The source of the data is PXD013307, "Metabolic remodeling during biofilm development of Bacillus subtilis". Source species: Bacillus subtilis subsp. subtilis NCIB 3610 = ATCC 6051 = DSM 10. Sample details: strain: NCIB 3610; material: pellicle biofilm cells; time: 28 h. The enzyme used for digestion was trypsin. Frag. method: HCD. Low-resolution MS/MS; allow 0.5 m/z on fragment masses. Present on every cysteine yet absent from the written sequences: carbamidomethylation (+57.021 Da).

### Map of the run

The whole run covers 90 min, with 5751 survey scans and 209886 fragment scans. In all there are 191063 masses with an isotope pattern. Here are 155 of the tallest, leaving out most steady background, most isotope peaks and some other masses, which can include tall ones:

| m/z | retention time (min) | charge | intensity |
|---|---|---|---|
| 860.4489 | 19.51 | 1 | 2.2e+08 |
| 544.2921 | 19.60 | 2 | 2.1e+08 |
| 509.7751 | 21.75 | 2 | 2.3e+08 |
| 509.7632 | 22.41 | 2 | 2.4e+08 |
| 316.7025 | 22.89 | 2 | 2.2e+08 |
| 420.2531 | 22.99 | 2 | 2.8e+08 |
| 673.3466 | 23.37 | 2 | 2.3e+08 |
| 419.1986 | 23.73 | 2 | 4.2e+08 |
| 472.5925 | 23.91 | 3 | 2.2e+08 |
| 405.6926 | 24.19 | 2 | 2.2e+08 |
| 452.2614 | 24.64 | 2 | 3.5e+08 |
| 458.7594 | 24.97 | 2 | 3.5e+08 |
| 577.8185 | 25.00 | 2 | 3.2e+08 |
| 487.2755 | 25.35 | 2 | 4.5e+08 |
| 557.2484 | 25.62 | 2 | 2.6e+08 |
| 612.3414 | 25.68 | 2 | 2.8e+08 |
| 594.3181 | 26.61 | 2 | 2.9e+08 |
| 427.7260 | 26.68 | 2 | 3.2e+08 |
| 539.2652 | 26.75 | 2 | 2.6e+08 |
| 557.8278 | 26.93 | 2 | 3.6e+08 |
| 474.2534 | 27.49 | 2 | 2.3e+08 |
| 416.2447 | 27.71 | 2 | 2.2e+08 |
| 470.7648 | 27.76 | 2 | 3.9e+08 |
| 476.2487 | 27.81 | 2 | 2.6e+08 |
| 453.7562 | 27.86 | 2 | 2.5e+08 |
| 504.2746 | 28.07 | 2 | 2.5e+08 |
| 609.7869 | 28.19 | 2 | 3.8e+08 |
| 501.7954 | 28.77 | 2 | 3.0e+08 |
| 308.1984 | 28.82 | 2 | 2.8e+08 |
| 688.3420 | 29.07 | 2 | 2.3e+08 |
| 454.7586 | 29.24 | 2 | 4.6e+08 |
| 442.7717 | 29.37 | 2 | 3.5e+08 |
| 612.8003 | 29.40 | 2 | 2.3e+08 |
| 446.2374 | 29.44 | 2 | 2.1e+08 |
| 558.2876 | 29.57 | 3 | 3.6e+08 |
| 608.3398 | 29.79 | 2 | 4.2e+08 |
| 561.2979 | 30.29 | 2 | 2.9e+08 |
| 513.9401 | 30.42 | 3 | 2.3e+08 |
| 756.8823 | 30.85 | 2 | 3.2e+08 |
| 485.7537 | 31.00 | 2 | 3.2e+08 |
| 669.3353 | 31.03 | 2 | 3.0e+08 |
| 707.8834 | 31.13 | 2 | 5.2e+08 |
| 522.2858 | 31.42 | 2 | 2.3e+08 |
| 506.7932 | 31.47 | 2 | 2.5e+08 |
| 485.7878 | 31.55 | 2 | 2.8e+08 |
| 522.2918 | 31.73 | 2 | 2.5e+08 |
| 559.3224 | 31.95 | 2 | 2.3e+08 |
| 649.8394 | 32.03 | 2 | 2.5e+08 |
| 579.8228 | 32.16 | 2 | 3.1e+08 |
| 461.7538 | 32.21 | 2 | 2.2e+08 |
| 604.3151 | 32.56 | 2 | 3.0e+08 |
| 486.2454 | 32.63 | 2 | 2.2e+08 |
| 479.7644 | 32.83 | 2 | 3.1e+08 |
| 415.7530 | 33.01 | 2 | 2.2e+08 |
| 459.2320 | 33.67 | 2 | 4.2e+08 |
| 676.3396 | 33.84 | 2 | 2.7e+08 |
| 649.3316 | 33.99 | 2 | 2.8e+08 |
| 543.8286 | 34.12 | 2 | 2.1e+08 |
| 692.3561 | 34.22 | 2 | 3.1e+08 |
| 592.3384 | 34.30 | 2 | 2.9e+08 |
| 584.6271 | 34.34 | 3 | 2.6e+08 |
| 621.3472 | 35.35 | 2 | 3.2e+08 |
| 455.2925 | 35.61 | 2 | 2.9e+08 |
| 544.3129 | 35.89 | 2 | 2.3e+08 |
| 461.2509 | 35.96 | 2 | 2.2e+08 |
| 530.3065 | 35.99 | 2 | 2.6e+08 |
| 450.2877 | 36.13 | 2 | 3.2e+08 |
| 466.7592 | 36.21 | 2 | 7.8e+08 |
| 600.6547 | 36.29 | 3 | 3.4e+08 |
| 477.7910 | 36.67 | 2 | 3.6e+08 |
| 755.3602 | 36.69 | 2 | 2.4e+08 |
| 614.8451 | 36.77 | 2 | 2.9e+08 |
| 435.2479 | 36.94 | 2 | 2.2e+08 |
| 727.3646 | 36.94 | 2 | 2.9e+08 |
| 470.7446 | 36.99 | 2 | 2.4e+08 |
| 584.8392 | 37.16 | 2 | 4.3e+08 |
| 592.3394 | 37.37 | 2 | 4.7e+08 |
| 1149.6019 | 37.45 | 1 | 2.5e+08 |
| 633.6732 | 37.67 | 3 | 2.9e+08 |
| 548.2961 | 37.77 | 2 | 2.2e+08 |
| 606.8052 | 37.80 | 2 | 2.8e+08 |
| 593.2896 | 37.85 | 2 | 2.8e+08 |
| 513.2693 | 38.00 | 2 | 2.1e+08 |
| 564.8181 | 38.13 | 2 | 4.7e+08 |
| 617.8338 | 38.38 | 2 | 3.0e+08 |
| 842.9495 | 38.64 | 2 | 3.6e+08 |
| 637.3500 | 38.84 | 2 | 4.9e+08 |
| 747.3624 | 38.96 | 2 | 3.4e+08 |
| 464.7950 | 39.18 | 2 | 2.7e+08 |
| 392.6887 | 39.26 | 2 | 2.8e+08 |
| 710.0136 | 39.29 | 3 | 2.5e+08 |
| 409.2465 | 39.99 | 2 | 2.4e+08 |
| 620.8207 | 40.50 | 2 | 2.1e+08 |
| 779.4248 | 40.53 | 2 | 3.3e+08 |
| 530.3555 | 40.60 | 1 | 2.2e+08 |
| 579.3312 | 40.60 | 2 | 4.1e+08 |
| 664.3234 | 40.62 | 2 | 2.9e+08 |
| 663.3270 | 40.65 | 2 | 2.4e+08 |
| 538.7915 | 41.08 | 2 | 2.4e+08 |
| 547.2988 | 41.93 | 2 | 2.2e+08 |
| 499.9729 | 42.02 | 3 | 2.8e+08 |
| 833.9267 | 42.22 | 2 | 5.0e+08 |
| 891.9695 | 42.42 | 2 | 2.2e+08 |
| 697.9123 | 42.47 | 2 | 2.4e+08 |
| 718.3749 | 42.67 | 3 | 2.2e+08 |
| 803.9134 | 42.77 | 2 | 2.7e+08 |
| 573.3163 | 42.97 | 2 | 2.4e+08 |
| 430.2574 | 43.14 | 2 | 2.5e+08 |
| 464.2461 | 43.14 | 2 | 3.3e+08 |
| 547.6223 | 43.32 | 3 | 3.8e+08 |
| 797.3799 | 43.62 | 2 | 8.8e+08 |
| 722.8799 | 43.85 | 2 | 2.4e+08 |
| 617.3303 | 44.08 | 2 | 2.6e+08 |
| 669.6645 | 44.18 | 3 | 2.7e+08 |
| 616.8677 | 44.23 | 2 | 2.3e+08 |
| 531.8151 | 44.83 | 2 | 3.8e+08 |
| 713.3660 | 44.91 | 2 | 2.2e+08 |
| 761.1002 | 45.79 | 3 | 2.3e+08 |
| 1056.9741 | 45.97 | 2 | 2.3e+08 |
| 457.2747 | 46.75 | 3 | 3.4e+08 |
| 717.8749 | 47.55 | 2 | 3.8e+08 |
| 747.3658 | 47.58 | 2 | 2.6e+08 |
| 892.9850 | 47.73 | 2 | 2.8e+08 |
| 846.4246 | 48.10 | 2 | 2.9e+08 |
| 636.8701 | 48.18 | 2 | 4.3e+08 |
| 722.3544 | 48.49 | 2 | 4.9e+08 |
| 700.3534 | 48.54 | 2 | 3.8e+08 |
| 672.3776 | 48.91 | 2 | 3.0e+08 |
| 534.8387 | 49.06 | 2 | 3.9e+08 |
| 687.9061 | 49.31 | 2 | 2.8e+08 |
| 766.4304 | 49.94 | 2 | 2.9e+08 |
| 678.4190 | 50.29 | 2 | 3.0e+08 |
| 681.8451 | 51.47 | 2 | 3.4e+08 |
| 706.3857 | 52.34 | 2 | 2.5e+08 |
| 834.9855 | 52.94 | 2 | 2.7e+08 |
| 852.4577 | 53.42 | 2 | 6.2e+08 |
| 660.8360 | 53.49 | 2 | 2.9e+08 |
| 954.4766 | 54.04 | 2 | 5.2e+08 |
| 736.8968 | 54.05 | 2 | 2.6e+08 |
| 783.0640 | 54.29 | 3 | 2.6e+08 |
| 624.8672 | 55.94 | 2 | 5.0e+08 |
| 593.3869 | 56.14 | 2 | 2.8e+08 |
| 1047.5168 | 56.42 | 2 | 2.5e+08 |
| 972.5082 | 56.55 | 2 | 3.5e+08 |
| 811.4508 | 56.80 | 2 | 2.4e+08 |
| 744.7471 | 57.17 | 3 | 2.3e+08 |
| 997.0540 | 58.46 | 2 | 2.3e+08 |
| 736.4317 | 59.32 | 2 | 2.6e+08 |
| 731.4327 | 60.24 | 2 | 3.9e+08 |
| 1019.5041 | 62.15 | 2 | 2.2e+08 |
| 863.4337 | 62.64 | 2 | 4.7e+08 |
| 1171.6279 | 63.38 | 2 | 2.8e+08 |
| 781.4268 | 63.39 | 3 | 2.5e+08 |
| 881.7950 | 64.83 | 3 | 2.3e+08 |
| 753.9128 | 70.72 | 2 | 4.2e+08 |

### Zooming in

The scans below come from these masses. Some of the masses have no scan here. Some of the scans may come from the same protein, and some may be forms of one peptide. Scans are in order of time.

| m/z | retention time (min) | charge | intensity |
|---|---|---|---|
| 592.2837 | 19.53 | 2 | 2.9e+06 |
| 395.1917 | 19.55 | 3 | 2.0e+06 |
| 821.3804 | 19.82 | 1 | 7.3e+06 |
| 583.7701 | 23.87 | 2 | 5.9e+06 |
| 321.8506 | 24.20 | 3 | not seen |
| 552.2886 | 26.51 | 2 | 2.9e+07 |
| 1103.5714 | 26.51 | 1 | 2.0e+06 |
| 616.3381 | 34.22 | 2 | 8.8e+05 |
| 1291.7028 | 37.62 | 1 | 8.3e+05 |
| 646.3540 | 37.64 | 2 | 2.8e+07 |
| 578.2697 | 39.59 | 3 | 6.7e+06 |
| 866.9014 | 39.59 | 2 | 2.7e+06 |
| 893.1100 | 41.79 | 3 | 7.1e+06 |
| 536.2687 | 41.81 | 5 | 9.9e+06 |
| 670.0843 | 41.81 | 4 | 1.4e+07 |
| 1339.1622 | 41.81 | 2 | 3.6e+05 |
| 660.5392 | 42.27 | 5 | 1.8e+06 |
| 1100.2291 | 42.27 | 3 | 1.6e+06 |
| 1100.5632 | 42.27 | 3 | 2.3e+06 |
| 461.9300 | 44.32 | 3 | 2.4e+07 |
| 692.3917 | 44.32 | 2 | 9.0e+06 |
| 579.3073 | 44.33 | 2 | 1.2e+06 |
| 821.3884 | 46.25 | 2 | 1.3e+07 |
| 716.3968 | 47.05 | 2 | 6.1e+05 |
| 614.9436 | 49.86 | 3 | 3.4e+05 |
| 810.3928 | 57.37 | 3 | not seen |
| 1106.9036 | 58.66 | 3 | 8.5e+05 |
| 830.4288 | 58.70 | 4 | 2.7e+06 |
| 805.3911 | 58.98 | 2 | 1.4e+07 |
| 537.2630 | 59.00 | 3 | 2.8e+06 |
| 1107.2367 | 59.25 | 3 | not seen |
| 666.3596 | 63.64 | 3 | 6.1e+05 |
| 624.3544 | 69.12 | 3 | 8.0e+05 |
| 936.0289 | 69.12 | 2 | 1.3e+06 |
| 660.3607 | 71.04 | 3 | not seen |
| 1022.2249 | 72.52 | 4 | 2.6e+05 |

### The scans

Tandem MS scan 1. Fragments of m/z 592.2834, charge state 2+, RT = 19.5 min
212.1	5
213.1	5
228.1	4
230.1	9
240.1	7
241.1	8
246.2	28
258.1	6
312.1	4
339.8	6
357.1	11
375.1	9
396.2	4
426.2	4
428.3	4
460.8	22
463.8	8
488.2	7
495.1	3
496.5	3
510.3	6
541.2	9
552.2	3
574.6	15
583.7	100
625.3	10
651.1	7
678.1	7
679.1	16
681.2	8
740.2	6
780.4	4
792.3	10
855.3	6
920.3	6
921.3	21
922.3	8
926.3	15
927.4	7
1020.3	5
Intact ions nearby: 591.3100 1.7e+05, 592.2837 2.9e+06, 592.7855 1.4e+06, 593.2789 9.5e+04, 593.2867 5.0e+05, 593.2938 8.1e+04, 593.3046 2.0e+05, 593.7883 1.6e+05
Possible peptides:
* QEADDHIEVK (0.99)
Fragment annotation: 228.1 = y(2)-H2O, 230.1 = a(2), 240.1 = b(2)-H2O, 241.1 = b(2)-NH3, 246.2 = y(2), 258.1 = b(2), 312.1 = b(3)-NH3, 357.1 = y(3)-H2O, 375.1 = y(3), 426.2 = b(4)-H2O, 428.3 = y(7)²⁺, 460.8 = b(8)-H2O²⁺, 463.8 = y(8)²⁺, 488.2 = y(4), 541.2 = b(5)-H2O, 583.7 = prec-H2O²⁺, 625.3 = y(5), 678.1 = b(6)-H2O, 679.1 = b(6)-NH3, 740.2 = y(6), 792.3 = b(7)-NH3, 855.3 = y(7), 920.3 = b(8)-H2O, 921.3 = b(8)-NH3, 922.3 = b(8)-NH3+i, 926.3 = y(8), 927.4 = y(8)+i, 1020.3 = b(9)-NH3

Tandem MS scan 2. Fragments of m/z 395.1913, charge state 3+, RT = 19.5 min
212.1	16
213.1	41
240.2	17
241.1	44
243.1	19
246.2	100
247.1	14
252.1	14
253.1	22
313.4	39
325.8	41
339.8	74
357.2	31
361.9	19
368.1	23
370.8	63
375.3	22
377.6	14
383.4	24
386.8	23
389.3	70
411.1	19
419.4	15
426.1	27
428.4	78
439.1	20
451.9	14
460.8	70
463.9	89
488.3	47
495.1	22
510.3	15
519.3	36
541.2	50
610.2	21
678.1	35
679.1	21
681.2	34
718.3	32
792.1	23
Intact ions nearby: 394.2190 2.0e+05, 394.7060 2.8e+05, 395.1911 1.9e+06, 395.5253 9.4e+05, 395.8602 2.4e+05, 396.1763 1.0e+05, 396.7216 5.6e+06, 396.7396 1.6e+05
The same neutral mass as scan 1, at another charge and at about the same time. Shared peaks include that scan's y(2), y(3), y(4), y(7)²⁺ and y(8)²⁺.
Possible peptides:
* QEADDHIEVK (0.99)
Fragment annotation: 240.2 = b(2)-H2O, 246.2 = y(2), 313.4 = y(5)²⁺, 361.9 = y(6)-H2O²⁺, 370.8 = y(6)²⁺, 375.3 = y(3), 389.3 = prec-H2O³⁺, 419.4 = y(7)-H2O²⁺, 426.1 = b(4)-H2O, 428.4 = y(7)²⁺, 463.9 = y(8)²⁺, 488.3 = y(4), 510.3 = b(9)-H2O²⁺, 519.3 = b(9)²⁺

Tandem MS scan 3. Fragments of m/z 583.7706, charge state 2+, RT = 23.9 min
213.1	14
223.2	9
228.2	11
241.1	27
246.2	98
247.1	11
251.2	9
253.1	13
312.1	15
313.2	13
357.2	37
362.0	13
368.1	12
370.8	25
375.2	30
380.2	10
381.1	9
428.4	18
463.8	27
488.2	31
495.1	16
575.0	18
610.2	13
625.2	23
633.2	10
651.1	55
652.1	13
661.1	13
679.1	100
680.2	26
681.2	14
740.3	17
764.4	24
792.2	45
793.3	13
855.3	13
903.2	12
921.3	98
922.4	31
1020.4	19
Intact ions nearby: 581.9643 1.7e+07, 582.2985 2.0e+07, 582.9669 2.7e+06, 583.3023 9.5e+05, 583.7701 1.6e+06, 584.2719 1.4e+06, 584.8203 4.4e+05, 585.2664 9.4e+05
Against scan 2, this peptide measures about 17.03 Da lighter. The peaks in common include scan 2's y(2), y(3), y(4), y(6)²⁺, y(7)²⁺ and y(8)²⁺.
Possible peptides:
* [Gln->pyro-Glu]-QEADDHIEVK (0.99)
Fragment annotation: 213.1 = a(2), 241.1 = b(2), 246.2 = y(2), 312.1 = b(3), 357.2 = y(3)-H2O, 370.8 = y(6)²⁺, 375.2 = y(3), 428.4 = y(7)²⁺, 463.8 = y(8)²⁺, 488.2 = y(4), 575.0 = prec-H2O²⁺, 625.2 = y(5), 661.1 = b(6)-H2O, 679.1 = b(6), 680.2 = b(6)+i, 740.3 = y(6), 792.2 = b(7), 793.3 = b(7)+i, 855.3 = y(7), 903.2 = b(8)-H2O, 921.3 = b(8), 922.4 = b(8)+i, 1020.4 = b(9)

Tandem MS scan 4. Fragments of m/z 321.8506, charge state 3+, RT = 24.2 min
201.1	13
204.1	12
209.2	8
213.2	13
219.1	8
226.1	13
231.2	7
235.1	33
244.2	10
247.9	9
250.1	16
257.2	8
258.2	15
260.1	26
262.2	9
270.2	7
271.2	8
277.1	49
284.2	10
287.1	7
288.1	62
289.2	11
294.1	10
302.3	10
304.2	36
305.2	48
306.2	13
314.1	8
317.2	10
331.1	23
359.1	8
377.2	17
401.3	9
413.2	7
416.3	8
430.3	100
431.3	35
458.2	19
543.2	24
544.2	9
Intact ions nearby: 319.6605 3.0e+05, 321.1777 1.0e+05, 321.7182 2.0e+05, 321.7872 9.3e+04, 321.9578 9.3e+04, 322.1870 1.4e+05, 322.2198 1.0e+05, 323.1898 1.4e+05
Possible peptides:
* HPAAEGLLR (0.99)
Fragment annotation: 235.1 = b(2), 270.2 = y(2)-H2O, 288.1 = y(2), 294.1 = y(5)²⁺, 359.1 = b(4)-H2O, 377.2 = b(4), 401.3 = y(3), 458.2 = y(4)

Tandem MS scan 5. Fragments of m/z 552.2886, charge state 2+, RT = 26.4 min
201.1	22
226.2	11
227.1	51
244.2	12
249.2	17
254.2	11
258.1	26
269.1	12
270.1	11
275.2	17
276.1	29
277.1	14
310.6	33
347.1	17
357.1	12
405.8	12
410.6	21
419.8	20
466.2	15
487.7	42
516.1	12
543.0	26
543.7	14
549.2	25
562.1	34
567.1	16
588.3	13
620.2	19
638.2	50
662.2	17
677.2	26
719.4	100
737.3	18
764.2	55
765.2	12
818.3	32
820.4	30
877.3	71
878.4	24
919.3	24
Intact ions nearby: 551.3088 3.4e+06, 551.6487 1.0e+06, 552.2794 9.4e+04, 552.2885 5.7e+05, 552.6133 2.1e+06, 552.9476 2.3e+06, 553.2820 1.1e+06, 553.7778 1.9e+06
Possible peptides:
* LILSDGNSER (0.90)
Fragment annotation: 227.1 = b(2), 562.1 = y(5), 677.2 = y(6), 764.2 = y(7), 765.2 = y(7)+i, 877.3 = y(8), 878.4 = y(8)+i

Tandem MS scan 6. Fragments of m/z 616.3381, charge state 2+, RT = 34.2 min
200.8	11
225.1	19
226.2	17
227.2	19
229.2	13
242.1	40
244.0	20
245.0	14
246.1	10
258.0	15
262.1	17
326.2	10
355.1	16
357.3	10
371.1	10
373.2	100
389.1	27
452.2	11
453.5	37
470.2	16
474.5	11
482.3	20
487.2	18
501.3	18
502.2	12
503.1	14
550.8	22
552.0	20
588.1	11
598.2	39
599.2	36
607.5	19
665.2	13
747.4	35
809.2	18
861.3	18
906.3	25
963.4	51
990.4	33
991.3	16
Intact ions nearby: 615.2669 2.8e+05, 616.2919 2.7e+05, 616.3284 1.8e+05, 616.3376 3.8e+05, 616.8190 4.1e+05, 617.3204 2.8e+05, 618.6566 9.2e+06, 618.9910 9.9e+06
Possible peptides:
* IQENPYQLVK (0.99)
Fragment annotation: 225.1 = b(2)-NH3, 242.1 = b(2), 246.1 = y(2), 371.1 = b(3), 470.2 = y(4)-NH3, 487.2 = y(4), 607.5 = prec-H2O²⁺, 747.4 = y(6), 861.3 = y(7), 990.4 = y(8), 991.3 = y(8)+i

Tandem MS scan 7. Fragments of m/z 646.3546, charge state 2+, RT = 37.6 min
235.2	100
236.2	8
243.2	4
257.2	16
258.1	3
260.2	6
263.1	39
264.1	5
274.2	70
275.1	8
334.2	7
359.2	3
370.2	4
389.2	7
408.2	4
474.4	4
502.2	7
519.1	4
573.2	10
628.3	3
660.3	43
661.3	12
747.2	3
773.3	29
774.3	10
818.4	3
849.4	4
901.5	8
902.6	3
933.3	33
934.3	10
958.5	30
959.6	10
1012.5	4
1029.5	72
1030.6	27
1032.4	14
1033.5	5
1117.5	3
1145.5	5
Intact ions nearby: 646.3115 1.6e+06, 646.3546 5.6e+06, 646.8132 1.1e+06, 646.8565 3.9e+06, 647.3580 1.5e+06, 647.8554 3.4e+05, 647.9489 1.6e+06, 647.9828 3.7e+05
Possible peptides:
* YVAGQISALDVR (0.99)
Fragment annotation: 235.2 = a(2), 257.2 = y(2)-NH3, 263.1 = b(2), 274.2 = y(2), 334.2 = b(3), 389.2 = y(3), 519.1 = b(5), 573.2 = y(5), 660.3 = y(6), 661.3 = y(6)+i, 773.3 = y(7) or b(8)-NH3, 901.5 = y(8), 902.6 = y(8)+i, 958.5 = y(9), 959.6 = y(9)+i, 1012.5 = y(10)-NH3, 1029.5 = y(10), 1030.6 = y(10)+i, 1117.5 = b(11)

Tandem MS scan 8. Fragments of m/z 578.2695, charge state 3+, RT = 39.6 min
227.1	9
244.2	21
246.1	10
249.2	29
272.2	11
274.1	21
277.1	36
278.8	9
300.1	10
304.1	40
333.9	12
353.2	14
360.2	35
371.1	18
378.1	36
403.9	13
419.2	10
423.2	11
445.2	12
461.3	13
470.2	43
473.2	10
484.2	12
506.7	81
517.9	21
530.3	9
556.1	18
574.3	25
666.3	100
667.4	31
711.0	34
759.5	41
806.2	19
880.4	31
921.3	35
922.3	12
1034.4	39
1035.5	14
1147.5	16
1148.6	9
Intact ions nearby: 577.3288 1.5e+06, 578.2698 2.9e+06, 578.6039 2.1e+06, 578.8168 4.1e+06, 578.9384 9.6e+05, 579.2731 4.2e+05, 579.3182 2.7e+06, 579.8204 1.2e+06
Possible peptides:
* GSAPSWLLDSYHDER (0.99)
Fragment annotation: 278.8 = y(4)²⁺, 304.1 = y(2), 360.2 = y(5)²⁺, 403.9 = y(6)²⁺, 419.2 = y(3), 445.2 = y(10)³⁺, 461.3 = y(7)²⁺, 506.7 = y(12)³⁺, 517.9 = y(8)²⁺, 530.3 = y(13)³⁺, 556.1 = y(4), 574.3 = y(9)²⁺, 711.0 = y(11)²⁺, 759.5 = y(12)²⁺, 806.2 = y(6), 921.3 = y(7), 922.3 = y(7)+i, 1034.4 = y(8), 1035.5 = y(8)+i, 1147.5 = y(9), 1148.6 = y(9)+i

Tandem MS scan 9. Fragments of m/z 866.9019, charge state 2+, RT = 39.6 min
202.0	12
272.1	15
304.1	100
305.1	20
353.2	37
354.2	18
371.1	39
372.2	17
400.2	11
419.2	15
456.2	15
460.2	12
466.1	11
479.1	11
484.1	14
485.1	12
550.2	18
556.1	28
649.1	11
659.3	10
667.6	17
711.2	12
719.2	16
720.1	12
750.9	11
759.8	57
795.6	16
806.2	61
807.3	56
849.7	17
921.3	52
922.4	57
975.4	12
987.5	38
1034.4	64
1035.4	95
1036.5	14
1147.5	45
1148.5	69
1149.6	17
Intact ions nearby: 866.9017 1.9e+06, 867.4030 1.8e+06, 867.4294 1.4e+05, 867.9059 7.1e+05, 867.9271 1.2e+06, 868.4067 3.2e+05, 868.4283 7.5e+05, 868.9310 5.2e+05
The same neutral mass as scan 8, at another charge and at about the same time. Recurring here: that scan's y(2), y(3), y(4), y(6), y(7), y(8), y(9) and y(12)²⁺.
Possible peptides:
* GSAPSWLLDSYHDER (0.99)
Fragment annotation: 304.1 = y(2), 400.2 = b(5), 419.2 = y(3), 556.1 = y(4), 667.6 = y(10)²⁺, 719.2 = y(5), 759.8 = y(12)²⁺, 806.2 = y(6), 921.3 = y(7), 1034.4 = y(8), 1147.5 = y(9)

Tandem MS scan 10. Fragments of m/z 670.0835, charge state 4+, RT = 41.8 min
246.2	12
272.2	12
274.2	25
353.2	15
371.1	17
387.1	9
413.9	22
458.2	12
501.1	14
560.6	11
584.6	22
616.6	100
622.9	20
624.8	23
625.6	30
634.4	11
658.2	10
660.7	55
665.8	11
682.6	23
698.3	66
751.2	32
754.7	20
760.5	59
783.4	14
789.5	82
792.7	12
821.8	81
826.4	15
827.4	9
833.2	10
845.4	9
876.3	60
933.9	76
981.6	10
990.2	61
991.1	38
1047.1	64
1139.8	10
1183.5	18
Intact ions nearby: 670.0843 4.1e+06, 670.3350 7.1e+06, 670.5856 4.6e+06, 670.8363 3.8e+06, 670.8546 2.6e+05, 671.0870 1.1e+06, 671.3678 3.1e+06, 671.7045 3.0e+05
Compared with scan 8, the neutral mass is about 944.52 Da heavier. Moved by the same mass, divided by the ion's charge: scan 8's y(4)²⁺ to 751.2 (y(13)²⁺ here), y(6)²⁺ to 876.3 (y(15)²⁺ here), y(7)²⁺ to 933.9 (y(16)²⁺ here), y(8)²⁺ to 990.2 (y(17)²⁺ here), y(10)³⁺ to 760.5 (y(19)³⁺ here).
Possible peptides:
* GSAPSWLLDSYHDERHPAAEGLLR (0.99)
Fragment annotation: 413.9 = y(8)²⁺, 458.2 = y(4), 501.1 = y(13)³⁺, 560.6 = y(10)²⁺, 584.6 = y(15)³⁺, 622.9 = y(16)³⁺, 624.8 = y(11)²⁺, 658.2 = y(6) or b(12)²⁺, 660.7 = y(17)³⁺, 665.8 = prec-H2O⁴⁺, 682.6 = y(12)²⁺, 698.3 = y(18)³⁺, 751.2 = y(13)²⁺, 760.5 = y(19)³⁺, 789.5 = y(20)³⁺, 821.8 = y(21)³⁺, 826.4 = y(8), 827.4 = y(8)+i, 845.4 = y(22)³⁺, 876.3 = y(15)²⁺, 933.9 = y(16)²⁺, 990.2 = y(17)²⁺, 1139.8 = y(19)²⁺, 1183.5 = y(20)²⁺

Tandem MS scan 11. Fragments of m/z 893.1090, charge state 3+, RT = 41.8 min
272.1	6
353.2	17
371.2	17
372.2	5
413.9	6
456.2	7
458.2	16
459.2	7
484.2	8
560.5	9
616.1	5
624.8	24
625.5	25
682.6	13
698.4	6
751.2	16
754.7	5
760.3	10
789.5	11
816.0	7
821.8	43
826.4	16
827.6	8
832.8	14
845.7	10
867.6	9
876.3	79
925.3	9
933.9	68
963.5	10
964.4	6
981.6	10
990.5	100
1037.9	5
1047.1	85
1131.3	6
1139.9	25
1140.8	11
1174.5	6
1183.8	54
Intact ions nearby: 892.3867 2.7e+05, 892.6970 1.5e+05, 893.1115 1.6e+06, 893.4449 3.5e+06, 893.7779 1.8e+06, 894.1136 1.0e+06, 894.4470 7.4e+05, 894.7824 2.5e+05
The same neutral mass as scan 10, in a different charge state and at about the same time. Shared peaks include scan 10's y(11)²⁺, y(12)²⁺, y(13)²⁺, y(15)²⁺, y(16)²⁺, y(19)²⁺, y(19)³⁺ and y(21)³⁺.
Possible peptides:
* GSAPSWLLDSYHDERHPAAEGLLR (0.90)
Fragment annotation: 413.9 = y(8)²⁺, 458.2 = y(4), 459.2 = y(4)+i, 560.5 = y(10)²⁺, 624.8 = y(11)²⁺, 682.6 = y(12)²⁺, 751.2 = y(13)²⁺, 760.3 = y(19)³⁺, 821.8 = y(21)³⁺, 826.4 = y(8), 827.6 = y(8)+i, 832.8 = y(14)²⁺, 876.3 = y(15)²⁺, 933.9 = y(16)²⁺, 963.5 = y(9), 964.4 = y(9)+i, 1139.9 = y(19)²⁺

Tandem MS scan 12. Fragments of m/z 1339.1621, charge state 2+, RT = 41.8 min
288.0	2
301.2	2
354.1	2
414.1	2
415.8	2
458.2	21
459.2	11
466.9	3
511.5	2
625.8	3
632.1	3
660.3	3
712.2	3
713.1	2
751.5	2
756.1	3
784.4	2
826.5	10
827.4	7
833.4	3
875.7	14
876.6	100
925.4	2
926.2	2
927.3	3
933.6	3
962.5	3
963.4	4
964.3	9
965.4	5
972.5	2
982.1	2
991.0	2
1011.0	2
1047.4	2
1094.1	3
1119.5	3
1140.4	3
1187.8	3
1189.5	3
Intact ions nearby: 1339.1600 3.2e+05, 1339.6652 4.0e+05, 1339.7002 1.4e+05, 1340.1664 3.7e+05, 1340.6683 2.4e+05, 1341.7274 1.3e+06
The same neutral mass as scan 11, at another charge and at about the same time. The peaks in common include scan 11's y(4), y(8) and y(9).
Possible peptides:
* GSAPSWLLDSYHDERHPAAEGLLR (0.90)
Fragment annotation: 288.0 = y(2), 458.2 = y(4), 784.4 = a(8), 826.5 = y(8), 875.7 = y(15)²⁺, 927.3 = b(9), 963.4 = y(9), 1119.5 = y(10)

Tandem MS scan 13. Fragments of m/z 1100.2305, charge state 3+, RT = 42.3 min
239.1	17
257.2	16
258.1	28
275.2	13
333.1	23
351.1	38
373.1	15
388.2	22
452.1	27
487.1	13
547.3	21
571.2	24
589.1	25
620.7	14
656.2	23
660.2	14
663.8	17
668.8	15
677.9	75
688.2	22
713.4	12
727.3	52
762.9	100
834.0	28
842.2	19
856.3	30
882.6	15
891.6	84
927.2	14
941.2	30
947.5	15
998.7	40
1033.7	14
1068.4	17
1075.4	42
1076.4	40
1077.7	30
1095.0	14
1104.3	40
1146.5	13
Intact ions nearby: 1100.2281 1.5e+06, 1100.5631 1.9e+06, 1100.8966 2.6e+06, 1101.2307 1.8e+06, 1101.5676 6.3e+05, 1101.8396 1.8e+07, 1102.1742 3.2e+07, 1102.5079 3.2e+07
Possible peptides:
* NVHTILIRPDGHVAWAVDASAPDCSEVIQK (0.90)
Fragment annotation: 258.1 = y(2)-NH3, 275.2 = y(2), 333.1 = b(3)-H2O, 351.1 = b(3), 388.2 = y(3), 452.1 = b(4), 487.1 = y(4), 547.3 = b(5)-H2O, 727.3 = b(13)²⁺, 762.9 = b(14)²⁺, 947.5 = b(8), 1033.7 = b(19)²⁺, 1075.4 = y(9), 1146.5 = y(10)

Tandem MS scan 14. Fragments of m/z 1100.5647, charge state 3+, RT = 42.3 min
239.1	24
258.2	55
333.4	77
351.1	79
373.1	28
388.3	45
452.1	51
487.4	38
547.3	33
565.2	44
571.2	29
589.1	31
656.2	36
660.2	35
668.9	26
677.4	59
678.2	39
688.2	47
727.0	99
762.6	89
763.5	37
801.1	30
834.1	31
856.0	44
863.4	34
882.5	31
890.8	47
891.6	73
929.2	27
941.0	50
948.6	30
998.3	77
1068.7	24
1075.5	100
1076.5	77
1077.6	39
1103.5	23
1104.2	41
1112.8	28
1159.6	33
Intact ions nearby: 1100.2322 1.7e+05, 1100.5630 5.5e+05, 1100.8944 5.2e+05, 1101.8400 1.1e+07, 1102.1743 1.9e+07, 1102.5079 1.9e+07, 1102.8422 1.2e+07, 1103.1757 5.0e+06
Possible peptides:
* NVHTILIRPDGHVAWAVDASAPDCSEVIQK as its M+1 isotope (0.90)
Fragment annotation: 351.1 = b(3), 388.3 = y(3), 452.1 = b(4), 487.4 = y(4), 565.2 = b(5), 677.4 = b(12)²⁺, 727.0 = b(13)²⁺, 762.6 = b(14)²⁺, 863.4 = y(7), 890.8 = b(16)²⁺, 941.0 = b(17)²⁺, 998.3 = b(18)²⁺, 1075.5 = y(9), 1076.5 = y(9)+i, 1103.5 = b(21)-H2O²⁺, 1112.8 = b(21)²⁺, 1159.6 = b(10)

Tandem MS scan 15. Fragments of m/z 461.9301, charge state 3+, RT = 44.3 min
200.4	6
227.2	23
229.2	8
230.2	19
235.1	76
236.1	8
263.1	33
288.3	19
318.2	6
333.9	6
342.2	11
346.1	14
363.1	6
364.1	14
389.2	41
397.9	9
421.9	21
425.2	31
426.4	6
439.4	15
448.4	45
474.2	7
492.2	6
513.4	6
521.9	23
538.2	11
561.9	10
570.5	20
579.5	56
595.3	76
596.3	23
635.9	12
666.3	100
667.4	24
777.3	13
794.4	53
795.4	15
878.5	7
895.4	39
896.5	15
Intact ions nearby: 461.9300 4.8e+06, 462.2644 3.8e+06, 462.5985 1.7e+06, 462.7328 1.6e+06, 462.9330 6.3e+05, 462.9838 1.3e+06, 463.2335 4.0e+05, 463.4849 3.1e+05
Possible peptides:
* LIDFTQAGLHLR (0.99)
Fragment annotation: 227.2 = b(2), 288.3 = y(2), 333.9 = y(6)²⁺, 342.2 = b(3), 397.9 = y(7)²⁺, 425.2 = y(3), 426.4 = y(3)+i, 439.4 = y(8)-H2O²⁺, 448.4 = y(8)²⁺, 521.9 = y(9)²⁺, 538.2 = y(4), 579.5 = y(10)²⁺, 595.3 = y(5), 596.3 = y(5)+i, 635.9 = y(11)²⁺, 666.3 = y(6), 667.4 = y(6)+i, 794.4 = y(7), 795.4 = y(7)+i, 878.5 = y(8)-NH3, 895.4 = y(8), 896.5 = y(8)+i

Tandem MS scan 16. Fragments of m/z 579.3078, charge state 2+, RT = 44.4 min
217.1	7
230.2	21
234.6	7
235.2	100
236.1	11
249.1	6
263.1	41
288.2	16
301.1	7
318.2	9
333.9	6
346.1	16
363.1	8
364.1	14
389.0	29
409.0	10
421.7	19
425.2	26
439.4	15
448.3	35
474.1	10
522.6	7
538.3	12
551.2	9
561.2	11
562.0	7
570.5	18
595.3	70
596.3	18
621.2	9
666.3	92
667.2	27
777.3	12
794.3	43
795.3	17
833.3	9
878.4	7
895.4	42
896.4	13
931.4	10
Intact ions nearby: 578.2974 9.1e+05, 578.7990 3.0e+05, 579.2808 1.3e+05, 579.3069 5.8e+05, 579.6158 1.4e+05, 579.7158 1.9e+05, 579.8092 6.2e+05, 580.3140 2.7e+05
Relative to scan 15, this peptide measures about 226.17 Da lighter. The two peak together, so the shorter may have broken off the longer in the ion source. The peaks in common include that scan's y(3), y(4), y(5), y(6), y(6)²⁺, y(7), y(8) and y(8)²⁺.
Possible peptides:
* DFTQAGLHLR (0.99)
Fragment annotation: 235.2 = a(2), 263.1 = b(2), 288.2 = y(2), 333.9 = y(6)²⁺, 346.1 = b(3)-H2O, 364.1 = b(3), 425.2 = y(3), 448.3 = y(8)²⁺, 474.1 = b(4)-H2O, 538.3 = y(4), 570.5 = prec-H2O²⁺, 595.3 = y(5), 596.3 = y(5)+i, 666.3 = y(6), 667.2 = y(6)+i, 777.3 = y(7)-NH3, 794.3 = y(7), 795.3 = y(7)+i, 878.4 = y(8)-NH3, 895.4 = y(8), 896.4 = y(8)+i

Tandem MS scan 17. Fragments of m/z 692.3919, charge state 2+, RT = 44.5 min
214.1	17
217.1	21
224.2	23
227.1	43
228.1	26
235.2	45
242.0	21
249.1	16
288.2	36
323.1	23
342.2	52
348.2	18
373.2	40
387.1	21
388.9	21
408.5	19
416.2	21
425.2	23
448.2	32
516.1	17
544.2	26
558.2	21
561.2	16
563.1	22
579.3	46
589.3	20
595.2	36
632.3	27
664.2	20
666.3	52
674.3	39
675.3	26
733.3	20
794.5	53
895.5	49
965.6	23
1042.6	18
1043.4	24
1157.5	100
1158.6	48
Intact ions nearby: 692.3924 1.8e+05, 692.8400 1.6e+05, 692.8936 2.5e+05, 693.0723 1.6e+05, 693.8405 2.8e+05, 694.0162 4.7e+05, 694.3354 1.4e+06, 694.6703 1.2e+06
The same neutral mass as scan 15, at another charge and at about the same time. The peaks in common include that scan's y(2), y(3), y(5), y(6), y(7), y(8), y(8)²⁺ and y(10)²⁺.
Possible peptides:
* LIDFTQAGLHLR (0.99)
Fragment annotation: 227.1 = b(2), 288.2 = y(2), 342.2 = b(3), 425.2 = y(3), 448.2 = y(8)²⁺, 579.3 = y(10)²⁺, 595.2 = y(5), 666.3 = y(6), 794.5 = y(7), 895.5 = y(8), 1042.6 = y(9), 1157.5 = y(10), 1158.6 = y(10)+i

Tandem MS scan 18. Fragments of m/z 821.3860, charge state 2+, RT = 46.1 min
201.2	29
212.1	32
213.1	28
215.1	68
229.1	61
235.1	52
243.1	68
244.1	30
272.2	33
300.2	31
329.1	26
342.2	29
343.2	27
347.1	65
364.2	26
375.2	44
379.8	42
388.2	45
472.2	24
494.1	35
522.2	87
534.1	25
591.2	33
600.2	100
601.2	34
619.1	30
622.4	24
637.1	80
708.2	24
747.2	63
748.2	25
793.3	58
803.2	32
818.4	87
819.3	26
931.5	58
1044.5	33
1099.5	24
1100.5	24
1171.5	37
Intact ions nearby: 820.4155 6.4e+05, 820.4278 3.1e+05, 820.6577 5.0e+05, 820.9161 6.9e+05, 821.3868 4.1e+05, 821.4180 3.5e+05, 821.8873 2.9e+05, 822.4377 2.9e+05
Possible peptides:
* SM[Oxidation]M[Oxidation]SELLAFPDVNR (0.99)
Fragment annotation: 235.1 = b(2), 364.2 = b(3)-H2O, 388.2 = y(3), 600.2 = y(5), 601.2 = y(5)+i, 747.2 = y(6), 748.2 = y(6)+i, 818.4 = y(7), 819.3 = y(7)+i, 931.5 = y(8), 1044.5 = y(9)

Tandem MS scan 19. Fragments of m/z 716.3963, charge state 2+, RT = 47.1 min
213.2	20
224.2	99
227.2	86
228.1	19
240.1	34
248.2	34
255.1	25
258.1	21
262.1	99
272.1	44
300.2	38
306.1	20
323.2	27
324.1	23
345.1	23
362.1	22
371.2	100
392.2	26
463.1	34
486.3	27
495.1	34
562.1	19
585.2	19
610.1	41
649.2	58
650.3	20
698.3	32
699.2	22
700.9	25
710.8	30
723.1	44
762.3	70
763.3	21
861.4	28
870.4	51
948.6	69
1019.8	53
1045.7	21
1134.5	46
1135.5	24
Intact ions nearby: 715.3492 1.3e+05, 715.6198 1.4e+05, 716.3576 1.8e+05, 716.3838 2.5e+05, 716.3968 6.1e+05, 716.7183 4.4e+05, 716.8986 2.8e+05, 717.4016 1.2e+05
Possible peptides:
* ILADASVLYDVPR (0.99)
Fragment annotation: 227.2 = b(2), 255.1 = y(2)-NH3, 272.1 = y(2), 371.2 = y(3), 486.3 = y(4), 649.2 = y(5), 650.3 = y(5)+i, 762.3 = y(6), 763.3 = y(6)+i, 861.4 = y(7), 948.6 = y(8), 1019.8 = y(9), 1134.5 = y(10), 1135.5 = y(10)+i

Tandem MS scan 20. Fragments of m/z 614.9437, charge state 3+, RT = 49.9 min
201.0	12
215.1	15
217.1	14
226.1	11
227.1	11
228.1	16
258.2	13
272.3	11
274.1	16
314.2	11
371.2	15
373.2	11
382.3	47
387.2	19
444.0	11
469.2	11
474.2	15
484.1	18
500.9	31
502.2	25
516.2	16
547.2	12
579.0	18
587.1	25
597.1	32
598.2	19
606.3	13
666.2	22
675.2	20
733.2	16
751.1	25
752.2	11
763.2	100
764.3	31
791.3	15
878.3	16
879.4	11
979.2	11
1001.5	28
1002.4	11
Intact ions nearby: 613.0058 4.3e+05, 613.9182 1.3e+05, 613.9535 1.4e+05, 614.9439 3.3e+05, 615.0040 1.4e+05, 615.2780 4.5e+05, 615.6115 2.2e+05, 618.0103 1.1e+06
Possible peptides:
* ICGTDFGLTDPSWMSR (0.99)
Fragment annotation: 274.1 = b(2), 382.3 = y(6)²⁺, 474.2 = b(9)-H2O²⁺, 547.2 = b(5) or y(9)²⁺, 579.0 = y(4), 666.2 = y(5), 733.2 = b(7)-H2O, 751.1 = b(7), 752.2 = b(7)+i, 763.2 = y(6), 764.3 = y(6)+i, 791.3 = b(14)²⁺, 878.3 = y(7), 879.4 = y(7)+i, 979.2 = y(8)

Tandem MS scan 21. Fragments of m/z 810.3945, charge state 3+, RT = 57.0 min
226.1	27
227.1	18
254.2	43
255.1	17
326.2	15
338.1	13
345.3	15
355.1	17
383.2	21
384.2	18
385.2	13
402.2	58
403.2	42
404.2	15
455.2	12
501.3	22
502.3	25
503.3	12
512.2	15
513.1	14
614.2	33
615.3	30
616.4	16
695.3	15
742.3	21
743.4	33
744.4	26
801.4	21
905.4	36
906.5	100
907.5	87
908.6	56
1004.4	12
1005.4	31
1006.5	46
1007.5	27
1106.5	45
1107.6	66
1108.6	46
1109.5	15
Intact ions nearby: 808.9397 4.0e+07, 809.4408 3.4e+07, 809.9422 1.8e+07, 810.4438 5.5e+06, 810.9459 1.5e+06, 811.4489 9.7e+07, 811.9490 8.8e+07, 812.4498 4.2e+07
Possible peptides: unassigned

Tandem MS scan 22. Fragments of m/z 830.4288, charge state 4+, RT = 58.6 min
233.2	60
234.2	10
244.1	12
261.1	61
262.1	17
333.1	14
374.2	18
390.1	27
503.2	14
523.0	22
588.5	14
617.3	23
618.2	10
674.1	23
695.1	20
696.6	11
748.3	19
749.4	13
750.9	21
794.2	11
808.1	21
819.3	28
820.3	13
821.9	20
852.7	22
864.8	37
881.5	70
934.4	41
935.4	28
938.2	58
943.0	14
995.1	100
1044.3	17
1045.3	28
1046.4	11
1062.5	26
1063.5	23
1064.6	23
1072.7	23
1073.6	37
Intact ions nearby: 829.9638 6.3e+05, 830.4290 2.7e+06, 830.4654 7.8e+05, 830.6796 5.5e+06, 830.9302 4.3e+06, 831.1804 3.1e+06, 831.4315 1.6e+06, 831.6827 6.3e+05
Possible peptides:
* IFLAGDAAHIHFPAGGQGLNVGLQDAMNLGWK (0.90)
Fragment annotation: 233.2 = a(2), 261.1 = b(2), 333.1 = y(2), 374.2 = b(3), 390.1 = y(3), 503.2 = y(4), 588.5 = y(10)²⁺, 617.3 = y(5) or b(6), 696.6 = b(21)³⁺, 748.3 = y(6), 819.3 = y(7), 820.3 = y(7)+i, 934.4 = y(8), 935.4 = y(8)+i, 1044.3 = b(21)²⁺, 1062.5 = y(9), 1072.7 = b(22)²⁺

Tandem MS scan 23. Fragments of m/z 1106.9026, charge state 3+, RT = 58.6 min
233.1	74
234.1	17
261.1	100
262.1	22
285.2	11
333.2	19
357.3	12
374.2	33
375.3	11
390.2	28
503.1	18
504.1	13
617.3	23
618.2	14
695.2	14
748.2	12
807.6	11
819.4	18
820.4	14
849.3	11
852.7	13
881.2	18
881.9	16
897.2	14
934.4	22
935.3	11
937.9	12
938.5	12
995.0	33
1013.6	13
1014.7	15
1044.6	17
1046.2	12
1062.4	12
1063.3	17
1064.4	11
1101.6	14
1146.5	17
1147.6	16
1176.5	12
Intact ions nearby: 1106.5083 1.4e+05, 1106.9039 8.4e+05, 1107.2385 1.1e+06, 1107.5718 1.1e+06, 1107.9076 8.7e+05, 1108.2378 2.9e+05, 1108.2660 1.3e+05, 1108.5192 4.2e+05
The same neutral mass as scan 22, in a different charge state and at about the same time. Recurring here: that scan's b(2), b(3), y(2), y(3), y(4), y(7), y(8) and y(9).
Possible peptides:
* IFLAGDAAHIHFPAGGQGLNVGLQDAMNLGWK (0.90)
Fragment annotation: 233.1 = a(2), 261.1 = b(2), 333.2 = y(2), 374.2 = b(3), 375.3 = b(3)+i, 390.2 = y(3), 503.1 = y(4), 617.3 = y(5) or b(6), 819.4 = y(7), 852.7 = b(17)²⁺, 881.2 = b(18)²⁺, 934.4 = y(8), 935.3 = y(8)+i, 937.9 = b(19)²⁺, 1013.6 = y(20)²⁺, 1062.4 = y(9), 1146.5 = b(11)

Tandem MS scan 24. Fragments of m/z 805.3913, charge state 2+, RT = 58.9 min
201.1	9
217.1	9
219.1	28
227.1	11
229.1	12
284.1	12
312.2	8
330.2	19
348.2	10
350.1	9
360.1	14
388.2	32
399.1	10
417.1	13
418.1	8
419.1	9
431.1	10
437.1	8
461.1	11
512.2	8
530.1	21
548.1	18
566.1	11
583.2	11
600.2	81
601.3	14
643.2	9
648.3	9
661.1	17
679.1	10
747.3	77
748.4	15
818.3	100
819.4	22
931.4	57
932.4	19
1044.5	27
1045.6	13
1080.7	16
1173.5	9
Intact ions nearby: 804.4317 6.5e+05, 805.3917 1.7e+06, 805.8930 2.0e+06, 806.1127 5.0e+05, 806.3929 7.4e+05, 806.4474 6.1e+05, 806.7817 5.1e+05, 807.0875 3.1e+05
Compared with scan 18, this peptide measures about 31.99 Da lighter. The peaks in common include scan 18's y(3), y(5), y(6), y(7), y(8) and y(9).
Possible peptides:
* SMMSELLAFPDVNR (0.99)
Fragment annotation: 201.1 = b(2)-H2O, 219.1 = b(2), 350.1 = b(3), 388.2 = y(3), 419.1 = b(4)-H2O, 437.1 = b(4), 548.1 = b(5)-H2O, 566.1 = b(5), 583.2 = y(5)-NH3, 600.2 = y(5), 601.3 = y(5)+i, 661.1 = b(6)-H2O, 679.1 = b(6), 747.3 = y(6), 748.4 = y(6)+i, 818.3 = y(7), 819.4 = y(7)+i, 931.4 = y(8), 932.4 = y(8)+i, 1044.5 = y(9), 1045.6 = y(9)+i, 1173.5 = y(10)

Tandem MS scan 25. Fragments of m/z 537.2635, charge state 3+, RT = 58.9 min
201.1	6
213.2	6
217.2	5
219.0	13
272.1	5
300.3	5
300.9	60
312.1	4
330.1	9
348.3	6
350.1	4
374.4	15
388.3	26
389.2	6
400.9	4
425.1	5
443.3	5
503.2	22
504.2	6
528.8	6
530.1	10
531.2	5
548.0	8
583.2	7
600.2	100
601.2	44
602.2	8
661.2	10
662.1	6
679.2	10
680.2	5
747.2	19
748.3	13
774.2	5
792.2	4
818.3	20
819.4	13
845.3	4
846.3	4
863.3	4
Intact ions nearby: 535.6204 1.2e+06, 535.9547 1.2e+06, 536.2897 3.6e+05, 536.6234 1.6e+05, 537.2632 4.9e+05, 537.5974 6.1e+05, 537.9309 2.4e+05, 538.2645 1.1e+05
Same neutral mass as scan 24, in a different charge state and at about the same time. The peaks in common include scan 24's b(2), b(3), b(6), y(5), y(6) and y(7).
Possible peptides:
* SMMSELLAFPDVNR (0.99)
Fragment annotation: 201.1 = b(2)-H2O, 219.0 = b(2), 272.1 = y(2)-NH3, 300.9 = y(5)²⁺, 350.1 = b(3), 374.4 = y(6)²⁺, 503.2 = y(4), 504.2 = y(4)+i, 548.0 = b(5)-H2O, 583.2 = y(5)-NH3, 600.2 = y(5), 601.2 = y(5)+i, 661.2 = b(6)-H2O or b(12)²⁺, 679.2 = b(6), 680.2 = b(6)+i, 747.2 = y(6), 774.2 = b(7)-H2O, 792.2 = b(7), 818.3 = y(7), 819.4 = y(7)+i, 845.3 = b(8)-H2O, 863.3 = b(8)

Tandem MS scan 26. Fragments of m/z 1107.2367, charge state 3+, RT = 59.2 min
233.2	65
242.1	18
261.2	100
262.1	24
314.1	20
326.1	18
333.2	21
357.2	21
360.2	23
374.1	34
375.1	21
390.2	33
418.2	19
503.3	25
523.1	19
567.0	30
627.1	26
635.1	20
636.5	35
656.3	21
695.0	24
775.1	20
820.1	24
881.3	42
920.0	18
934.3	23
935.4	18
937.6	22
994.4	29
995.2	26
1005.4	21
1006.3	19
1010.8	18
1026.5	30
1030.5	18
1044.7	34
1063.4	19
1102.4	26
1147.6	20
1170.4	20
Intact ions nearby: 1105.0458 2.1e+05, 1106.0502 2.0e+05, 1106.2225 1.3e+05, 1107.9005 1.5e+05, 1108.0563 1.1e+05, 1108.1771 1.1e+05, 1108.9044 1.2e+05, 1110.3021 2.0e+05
Possible peptides:
* IFLAGDAAHIHFPAGGQGLNVGLQDAMNLGWK as its M+1 isotope (0.50)
* IFLAGDAAHIHFPAGGQGLNVGLQDAMN[Deamidated]LGWK (0.30)
A deamidated peptide is hard to tell from a heavier isotope of the unmodified one.
Fragment annotation for the leading candidate: 233.2 = a(2), 261.2 = b(2), 333.2 = y(2), 374.1 = b(3), 390.2 = y(3), 503.3 = y(4), 881.3 = b(18)²⁺, 934.3 = y(8), 937.6 = b(19)²⁺, 994.4 = b(20)²⁺

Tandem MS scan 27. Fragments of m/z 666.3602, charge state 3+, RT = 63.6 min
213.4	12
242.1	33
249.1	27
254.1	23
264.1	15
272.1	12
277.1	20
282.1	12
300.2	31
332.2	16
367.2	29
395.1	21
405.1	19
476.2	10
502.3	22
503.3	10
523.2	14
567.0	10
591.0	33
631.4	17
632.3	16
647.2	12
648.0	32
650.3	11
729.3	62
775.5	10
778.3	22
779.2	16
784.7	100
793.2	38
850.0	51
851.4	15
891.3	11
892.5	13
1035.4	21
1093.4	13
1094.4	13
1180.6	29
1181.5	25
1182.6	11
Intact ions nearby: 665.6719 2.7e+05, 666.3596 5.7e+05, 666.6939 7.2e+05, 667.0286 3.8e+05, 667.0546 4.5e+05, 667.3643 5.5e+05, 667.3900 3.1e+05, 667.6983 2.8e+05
Possible peptides:
* EGIIQYLSSDLFEGIGKK (0.99)
Fragment annotation: 272.1 = a(3), 282.1 = b(3)-H2O, 300.2 = b(3), 332.2 = y(3), 395.1 = b(4)-H2O, 502.3 = y(5), 523.2 = b(5)-H2O or y(14)-H2O³⁺, 591.0 = y(11)²⁺, 631.4 = y(6), 647.2 = y(12)²⁺, 729.3 = y(13)²⁺, 778.3 = y(7), 793.2 = y(14)²⁺, 1180.6 = y(11), 1181.5 = y(11)+i

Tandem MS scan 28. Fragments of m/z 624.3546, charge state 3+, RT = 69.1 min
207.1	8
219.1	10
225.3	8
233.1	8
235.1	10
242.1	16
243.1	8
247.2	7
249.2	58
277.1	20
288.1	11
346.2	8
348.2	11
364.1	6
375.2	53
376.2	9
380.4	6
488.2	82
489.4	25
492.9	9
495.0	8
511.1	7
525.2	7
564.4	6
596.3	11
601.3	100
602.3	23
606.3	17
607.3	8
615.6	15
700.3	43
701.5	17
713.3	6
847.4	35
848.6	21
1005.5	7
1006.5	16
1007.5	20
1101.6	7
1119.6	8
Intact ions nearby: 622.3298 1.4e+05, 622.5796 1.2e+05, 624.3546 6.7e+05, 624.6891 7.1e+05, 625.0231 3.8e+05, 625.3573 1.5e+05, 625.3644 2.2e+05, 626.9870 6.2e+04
Possible peptides:
* LYSFLQNGTFVLLSLR (0.99)
Fragment annotation: 249.2 = a(2), 277.1 = b(2), 288.1 = y(2), 346.2 = b(3)-H2O, 364.1 = b(3), 375.2 = y(3), 376.2 = y(3)+i, 488.2 = y(4), 511.1 = b(4), 596.3 = a(5), 601.3 = y(5), 602.3 = y(5)+i, 606.3 = b(5)-H2O, 607.3 = b(5)-H2O+i, 700.3 = y(6), 701.5 = y(6)+i, 847.4 = y(7), 1005.5 = y(9), 1101.6 = y(10)-H2O, 1119.6 = y(10)

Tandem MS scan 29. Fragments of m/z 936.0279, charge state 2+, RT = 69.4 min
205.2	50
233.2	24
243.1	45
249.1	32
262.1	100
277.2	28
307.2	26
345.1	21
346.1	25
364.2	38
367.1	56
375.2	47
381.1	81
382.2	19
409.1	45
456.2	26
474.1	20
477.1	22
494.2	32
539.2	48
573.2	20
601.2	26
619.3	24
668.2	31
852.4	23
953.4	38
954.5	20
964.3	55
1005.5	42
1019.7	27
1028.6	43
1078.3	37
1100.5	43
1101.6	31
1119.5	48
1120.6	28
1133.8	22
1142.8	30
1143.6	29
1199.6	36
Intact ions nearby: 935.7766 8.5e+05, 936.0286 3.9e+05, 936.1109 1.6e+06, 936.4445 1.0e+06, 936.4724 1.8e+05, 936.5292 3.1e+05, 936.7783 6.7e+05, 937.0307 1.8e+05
The same neutral mass as scan 28, in a different charge state and at about the same time. The peaks in common include that scan's b(2), b(3), y(3), y(5), y(9) and y(10).
Possible peptides:
* LYSFLQNGTFVLLSLR (0.90)
Fragment annotation: 249.1 = a(2), 277.2 = b(2), 346.1 = b(3)-H2O, 364.2 = b(3), 375.2 = y(3), 601.2 = y(5), 1005.5 = y(9), 1119.5 = y(10), 1120.6 = y(10)+i

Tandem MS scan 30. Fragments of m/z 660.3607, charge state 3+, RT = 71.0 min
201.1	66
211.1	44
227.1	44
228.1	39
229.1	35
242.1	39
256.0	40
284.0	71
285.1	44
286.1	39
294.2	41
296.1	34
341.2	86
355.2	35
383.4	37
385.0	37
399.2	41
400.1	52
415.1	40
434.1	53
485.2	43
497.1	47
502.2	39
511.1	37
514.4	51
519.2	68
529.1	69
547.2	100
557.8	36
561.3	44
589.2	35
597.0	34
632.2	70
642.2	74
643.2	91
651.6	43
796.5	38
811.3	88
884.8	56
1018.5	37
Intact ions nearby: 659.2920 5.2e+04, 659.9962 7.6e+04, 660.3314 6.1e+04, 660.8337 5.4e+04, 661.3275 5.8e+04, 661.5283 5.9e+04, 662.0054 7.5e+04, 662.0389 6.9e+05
Possible peptides:
* AGINELNVMLQDILNPPK (0.90)
Fragment annotation: 242.1 = b(3), 341.2 = y(3), 485.2 = b(5), 519.2 = y(9)²⁺, 796.5 = y(7), 811.3 = b(8)

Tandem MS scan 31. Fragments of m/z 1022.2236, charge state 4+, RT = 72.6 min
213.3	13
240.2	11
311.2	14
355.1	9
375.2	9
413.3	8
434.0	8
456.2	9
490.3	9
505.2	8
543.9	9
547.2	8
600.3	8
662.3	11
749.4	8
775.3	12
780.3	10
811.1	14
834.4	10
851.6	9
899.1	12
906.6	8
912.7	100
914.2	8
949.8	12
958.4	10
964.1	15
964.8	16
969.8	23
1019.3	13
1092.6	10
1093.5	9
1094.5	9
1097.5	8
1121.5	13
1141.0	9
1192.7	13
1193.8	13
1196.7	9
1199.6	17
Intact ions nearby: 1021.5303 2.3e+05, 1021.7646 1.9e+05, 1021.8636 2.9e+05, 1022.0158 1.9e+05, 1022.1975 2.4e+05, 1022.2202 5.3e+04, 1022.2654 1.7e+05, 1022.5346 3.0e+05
Possible peptides: no reliable match

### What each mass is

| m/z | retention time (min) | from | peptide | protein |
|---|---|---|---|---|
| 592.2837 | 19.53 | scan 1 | QEADDHIEVK | yhjG |
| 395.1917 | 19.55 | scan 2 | QEADDHIEVK | yhjG |
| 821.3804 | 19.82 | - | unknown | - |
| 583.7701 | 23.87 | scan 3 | [Gln->pyro-Glu]-QEADDHIEVK | yhjG |
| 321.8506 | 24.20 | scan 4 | HPAAEGLLR | yhjG |
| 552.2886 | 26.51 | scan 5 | LILSDGNSER | yhjG |
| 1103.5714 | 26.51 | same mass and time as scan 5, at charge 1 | LILSDGNSER | yhjG |
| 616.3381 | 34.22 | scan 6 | IQENPYQLVK | recD2 |
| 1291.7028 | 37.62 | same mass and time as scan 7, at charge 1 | YVAGQISALDVR | yhjG |
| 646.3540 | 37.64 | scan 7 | YVAGQISALDVR | yhjG |
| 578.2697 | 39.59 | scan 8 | GSAPSWLLDSYHDER | yhjG |
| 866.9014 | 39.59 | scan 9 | GSAPSWLLDSYHDER | yhjG |
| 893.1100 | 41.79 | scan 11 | GSAPSWLLDSYHDERHPAAEGLLR | yhjG |
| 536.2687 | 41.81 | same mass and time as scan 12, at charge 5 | GSAPSWLLDSYHDERHPAAEGLLR | yhjG |
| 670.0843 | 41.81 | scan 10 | GSAPSWLLDSYHDERHPAAEGLLR | yhjG |
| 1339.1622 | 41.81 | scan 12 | GSAPSWLLDSYHDERHPAAEGLLR | yhjG |
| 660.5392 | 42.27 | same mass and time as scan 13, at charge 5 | NVHTILIRPDGHVAWAVDASAPDCSEVIQK | yhjG |
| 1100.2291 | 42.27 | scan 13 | NVHTILIRPDGHVAWAVDASAPDCSEVIQK | yhjG |
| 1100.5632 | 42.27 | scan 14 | NVHTILIRPDGHVAWAVDASAPDCSEVIQK as its M+1 isotope | yhjG |
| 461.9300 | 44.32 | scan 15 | LIDFTQAGLHLR | yhjG |
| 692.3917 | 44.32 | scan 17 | LIDFTQAGLHLR | yhjG |
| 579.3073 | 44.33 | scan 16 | DFTQAGLHLR | yhjG |
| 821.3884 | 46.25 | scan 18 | SM[Oxidation]M[Oxidation]SELLAFPDVNR | yhjG |
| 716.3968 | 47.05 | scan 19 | ILADASVLYDVPR | recD2 |
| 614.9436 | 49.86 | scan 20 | ICGTDFGLTDPSWMSR | yhjG |
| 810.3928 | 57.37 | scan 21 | unknown | - |
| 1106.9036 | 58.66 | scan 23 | IFLAGDAAHIHFPAGGQGLNVGLQDAMNLGWK | yhjG |
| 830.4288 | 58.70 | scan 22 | IFLAGDAAHIHFPAGGQGLNVGLQDAMNLGWK | yhjG |
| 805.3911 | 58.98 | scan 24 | SMMSELLAFPDVNR | yhjG |
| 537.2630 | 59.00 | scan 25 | SMMSELLAFPDVNR | yhjG |
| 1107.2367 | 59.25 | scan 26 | IFLAGDAAHIHFPAGGQGLNVGLQDAMNLGWK as its M+1 isotope (uncertain) | yhjG, if the peptide is right |
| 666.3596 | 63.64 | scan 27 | EGIIQYLSSDLFEGIGKK | recD2 |
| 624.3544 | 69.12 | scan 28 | LYSFLQNGTFVLLSLR | yhjG |
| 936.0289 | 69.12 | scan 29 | LYSFLQNGTFVLLSLR | yhjG |
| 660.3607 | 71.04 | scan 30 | AGINELNVMLQDILNPPK | recD2 |
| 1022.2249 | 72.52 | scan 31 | unknown | - |

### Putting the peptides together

- Scans 1, 2, 3, 4, 5, 7, 8, 9, 10, 11, 12, 13, 14, 15, 16, 17, 18, 20, 22, 23, 24, 25, 28 and 29: 13 peptides of Uncharacterized aromatic compound monooxygenase YhjG (yhjG, O07561). These scans cover residues 246-261, 277-308, 315-338, 346-383, 405-440 and 458-487 of its 499 residues. Scan 26 may belong here too.
- Scans 6, 19, 27 and 30: 4 peptides of ATP-dependent RecD2 DNA helicase (recD2, O34481). These scans cover residues 96-113, 130-142, 193-202 and 589-606 of its 798 residues.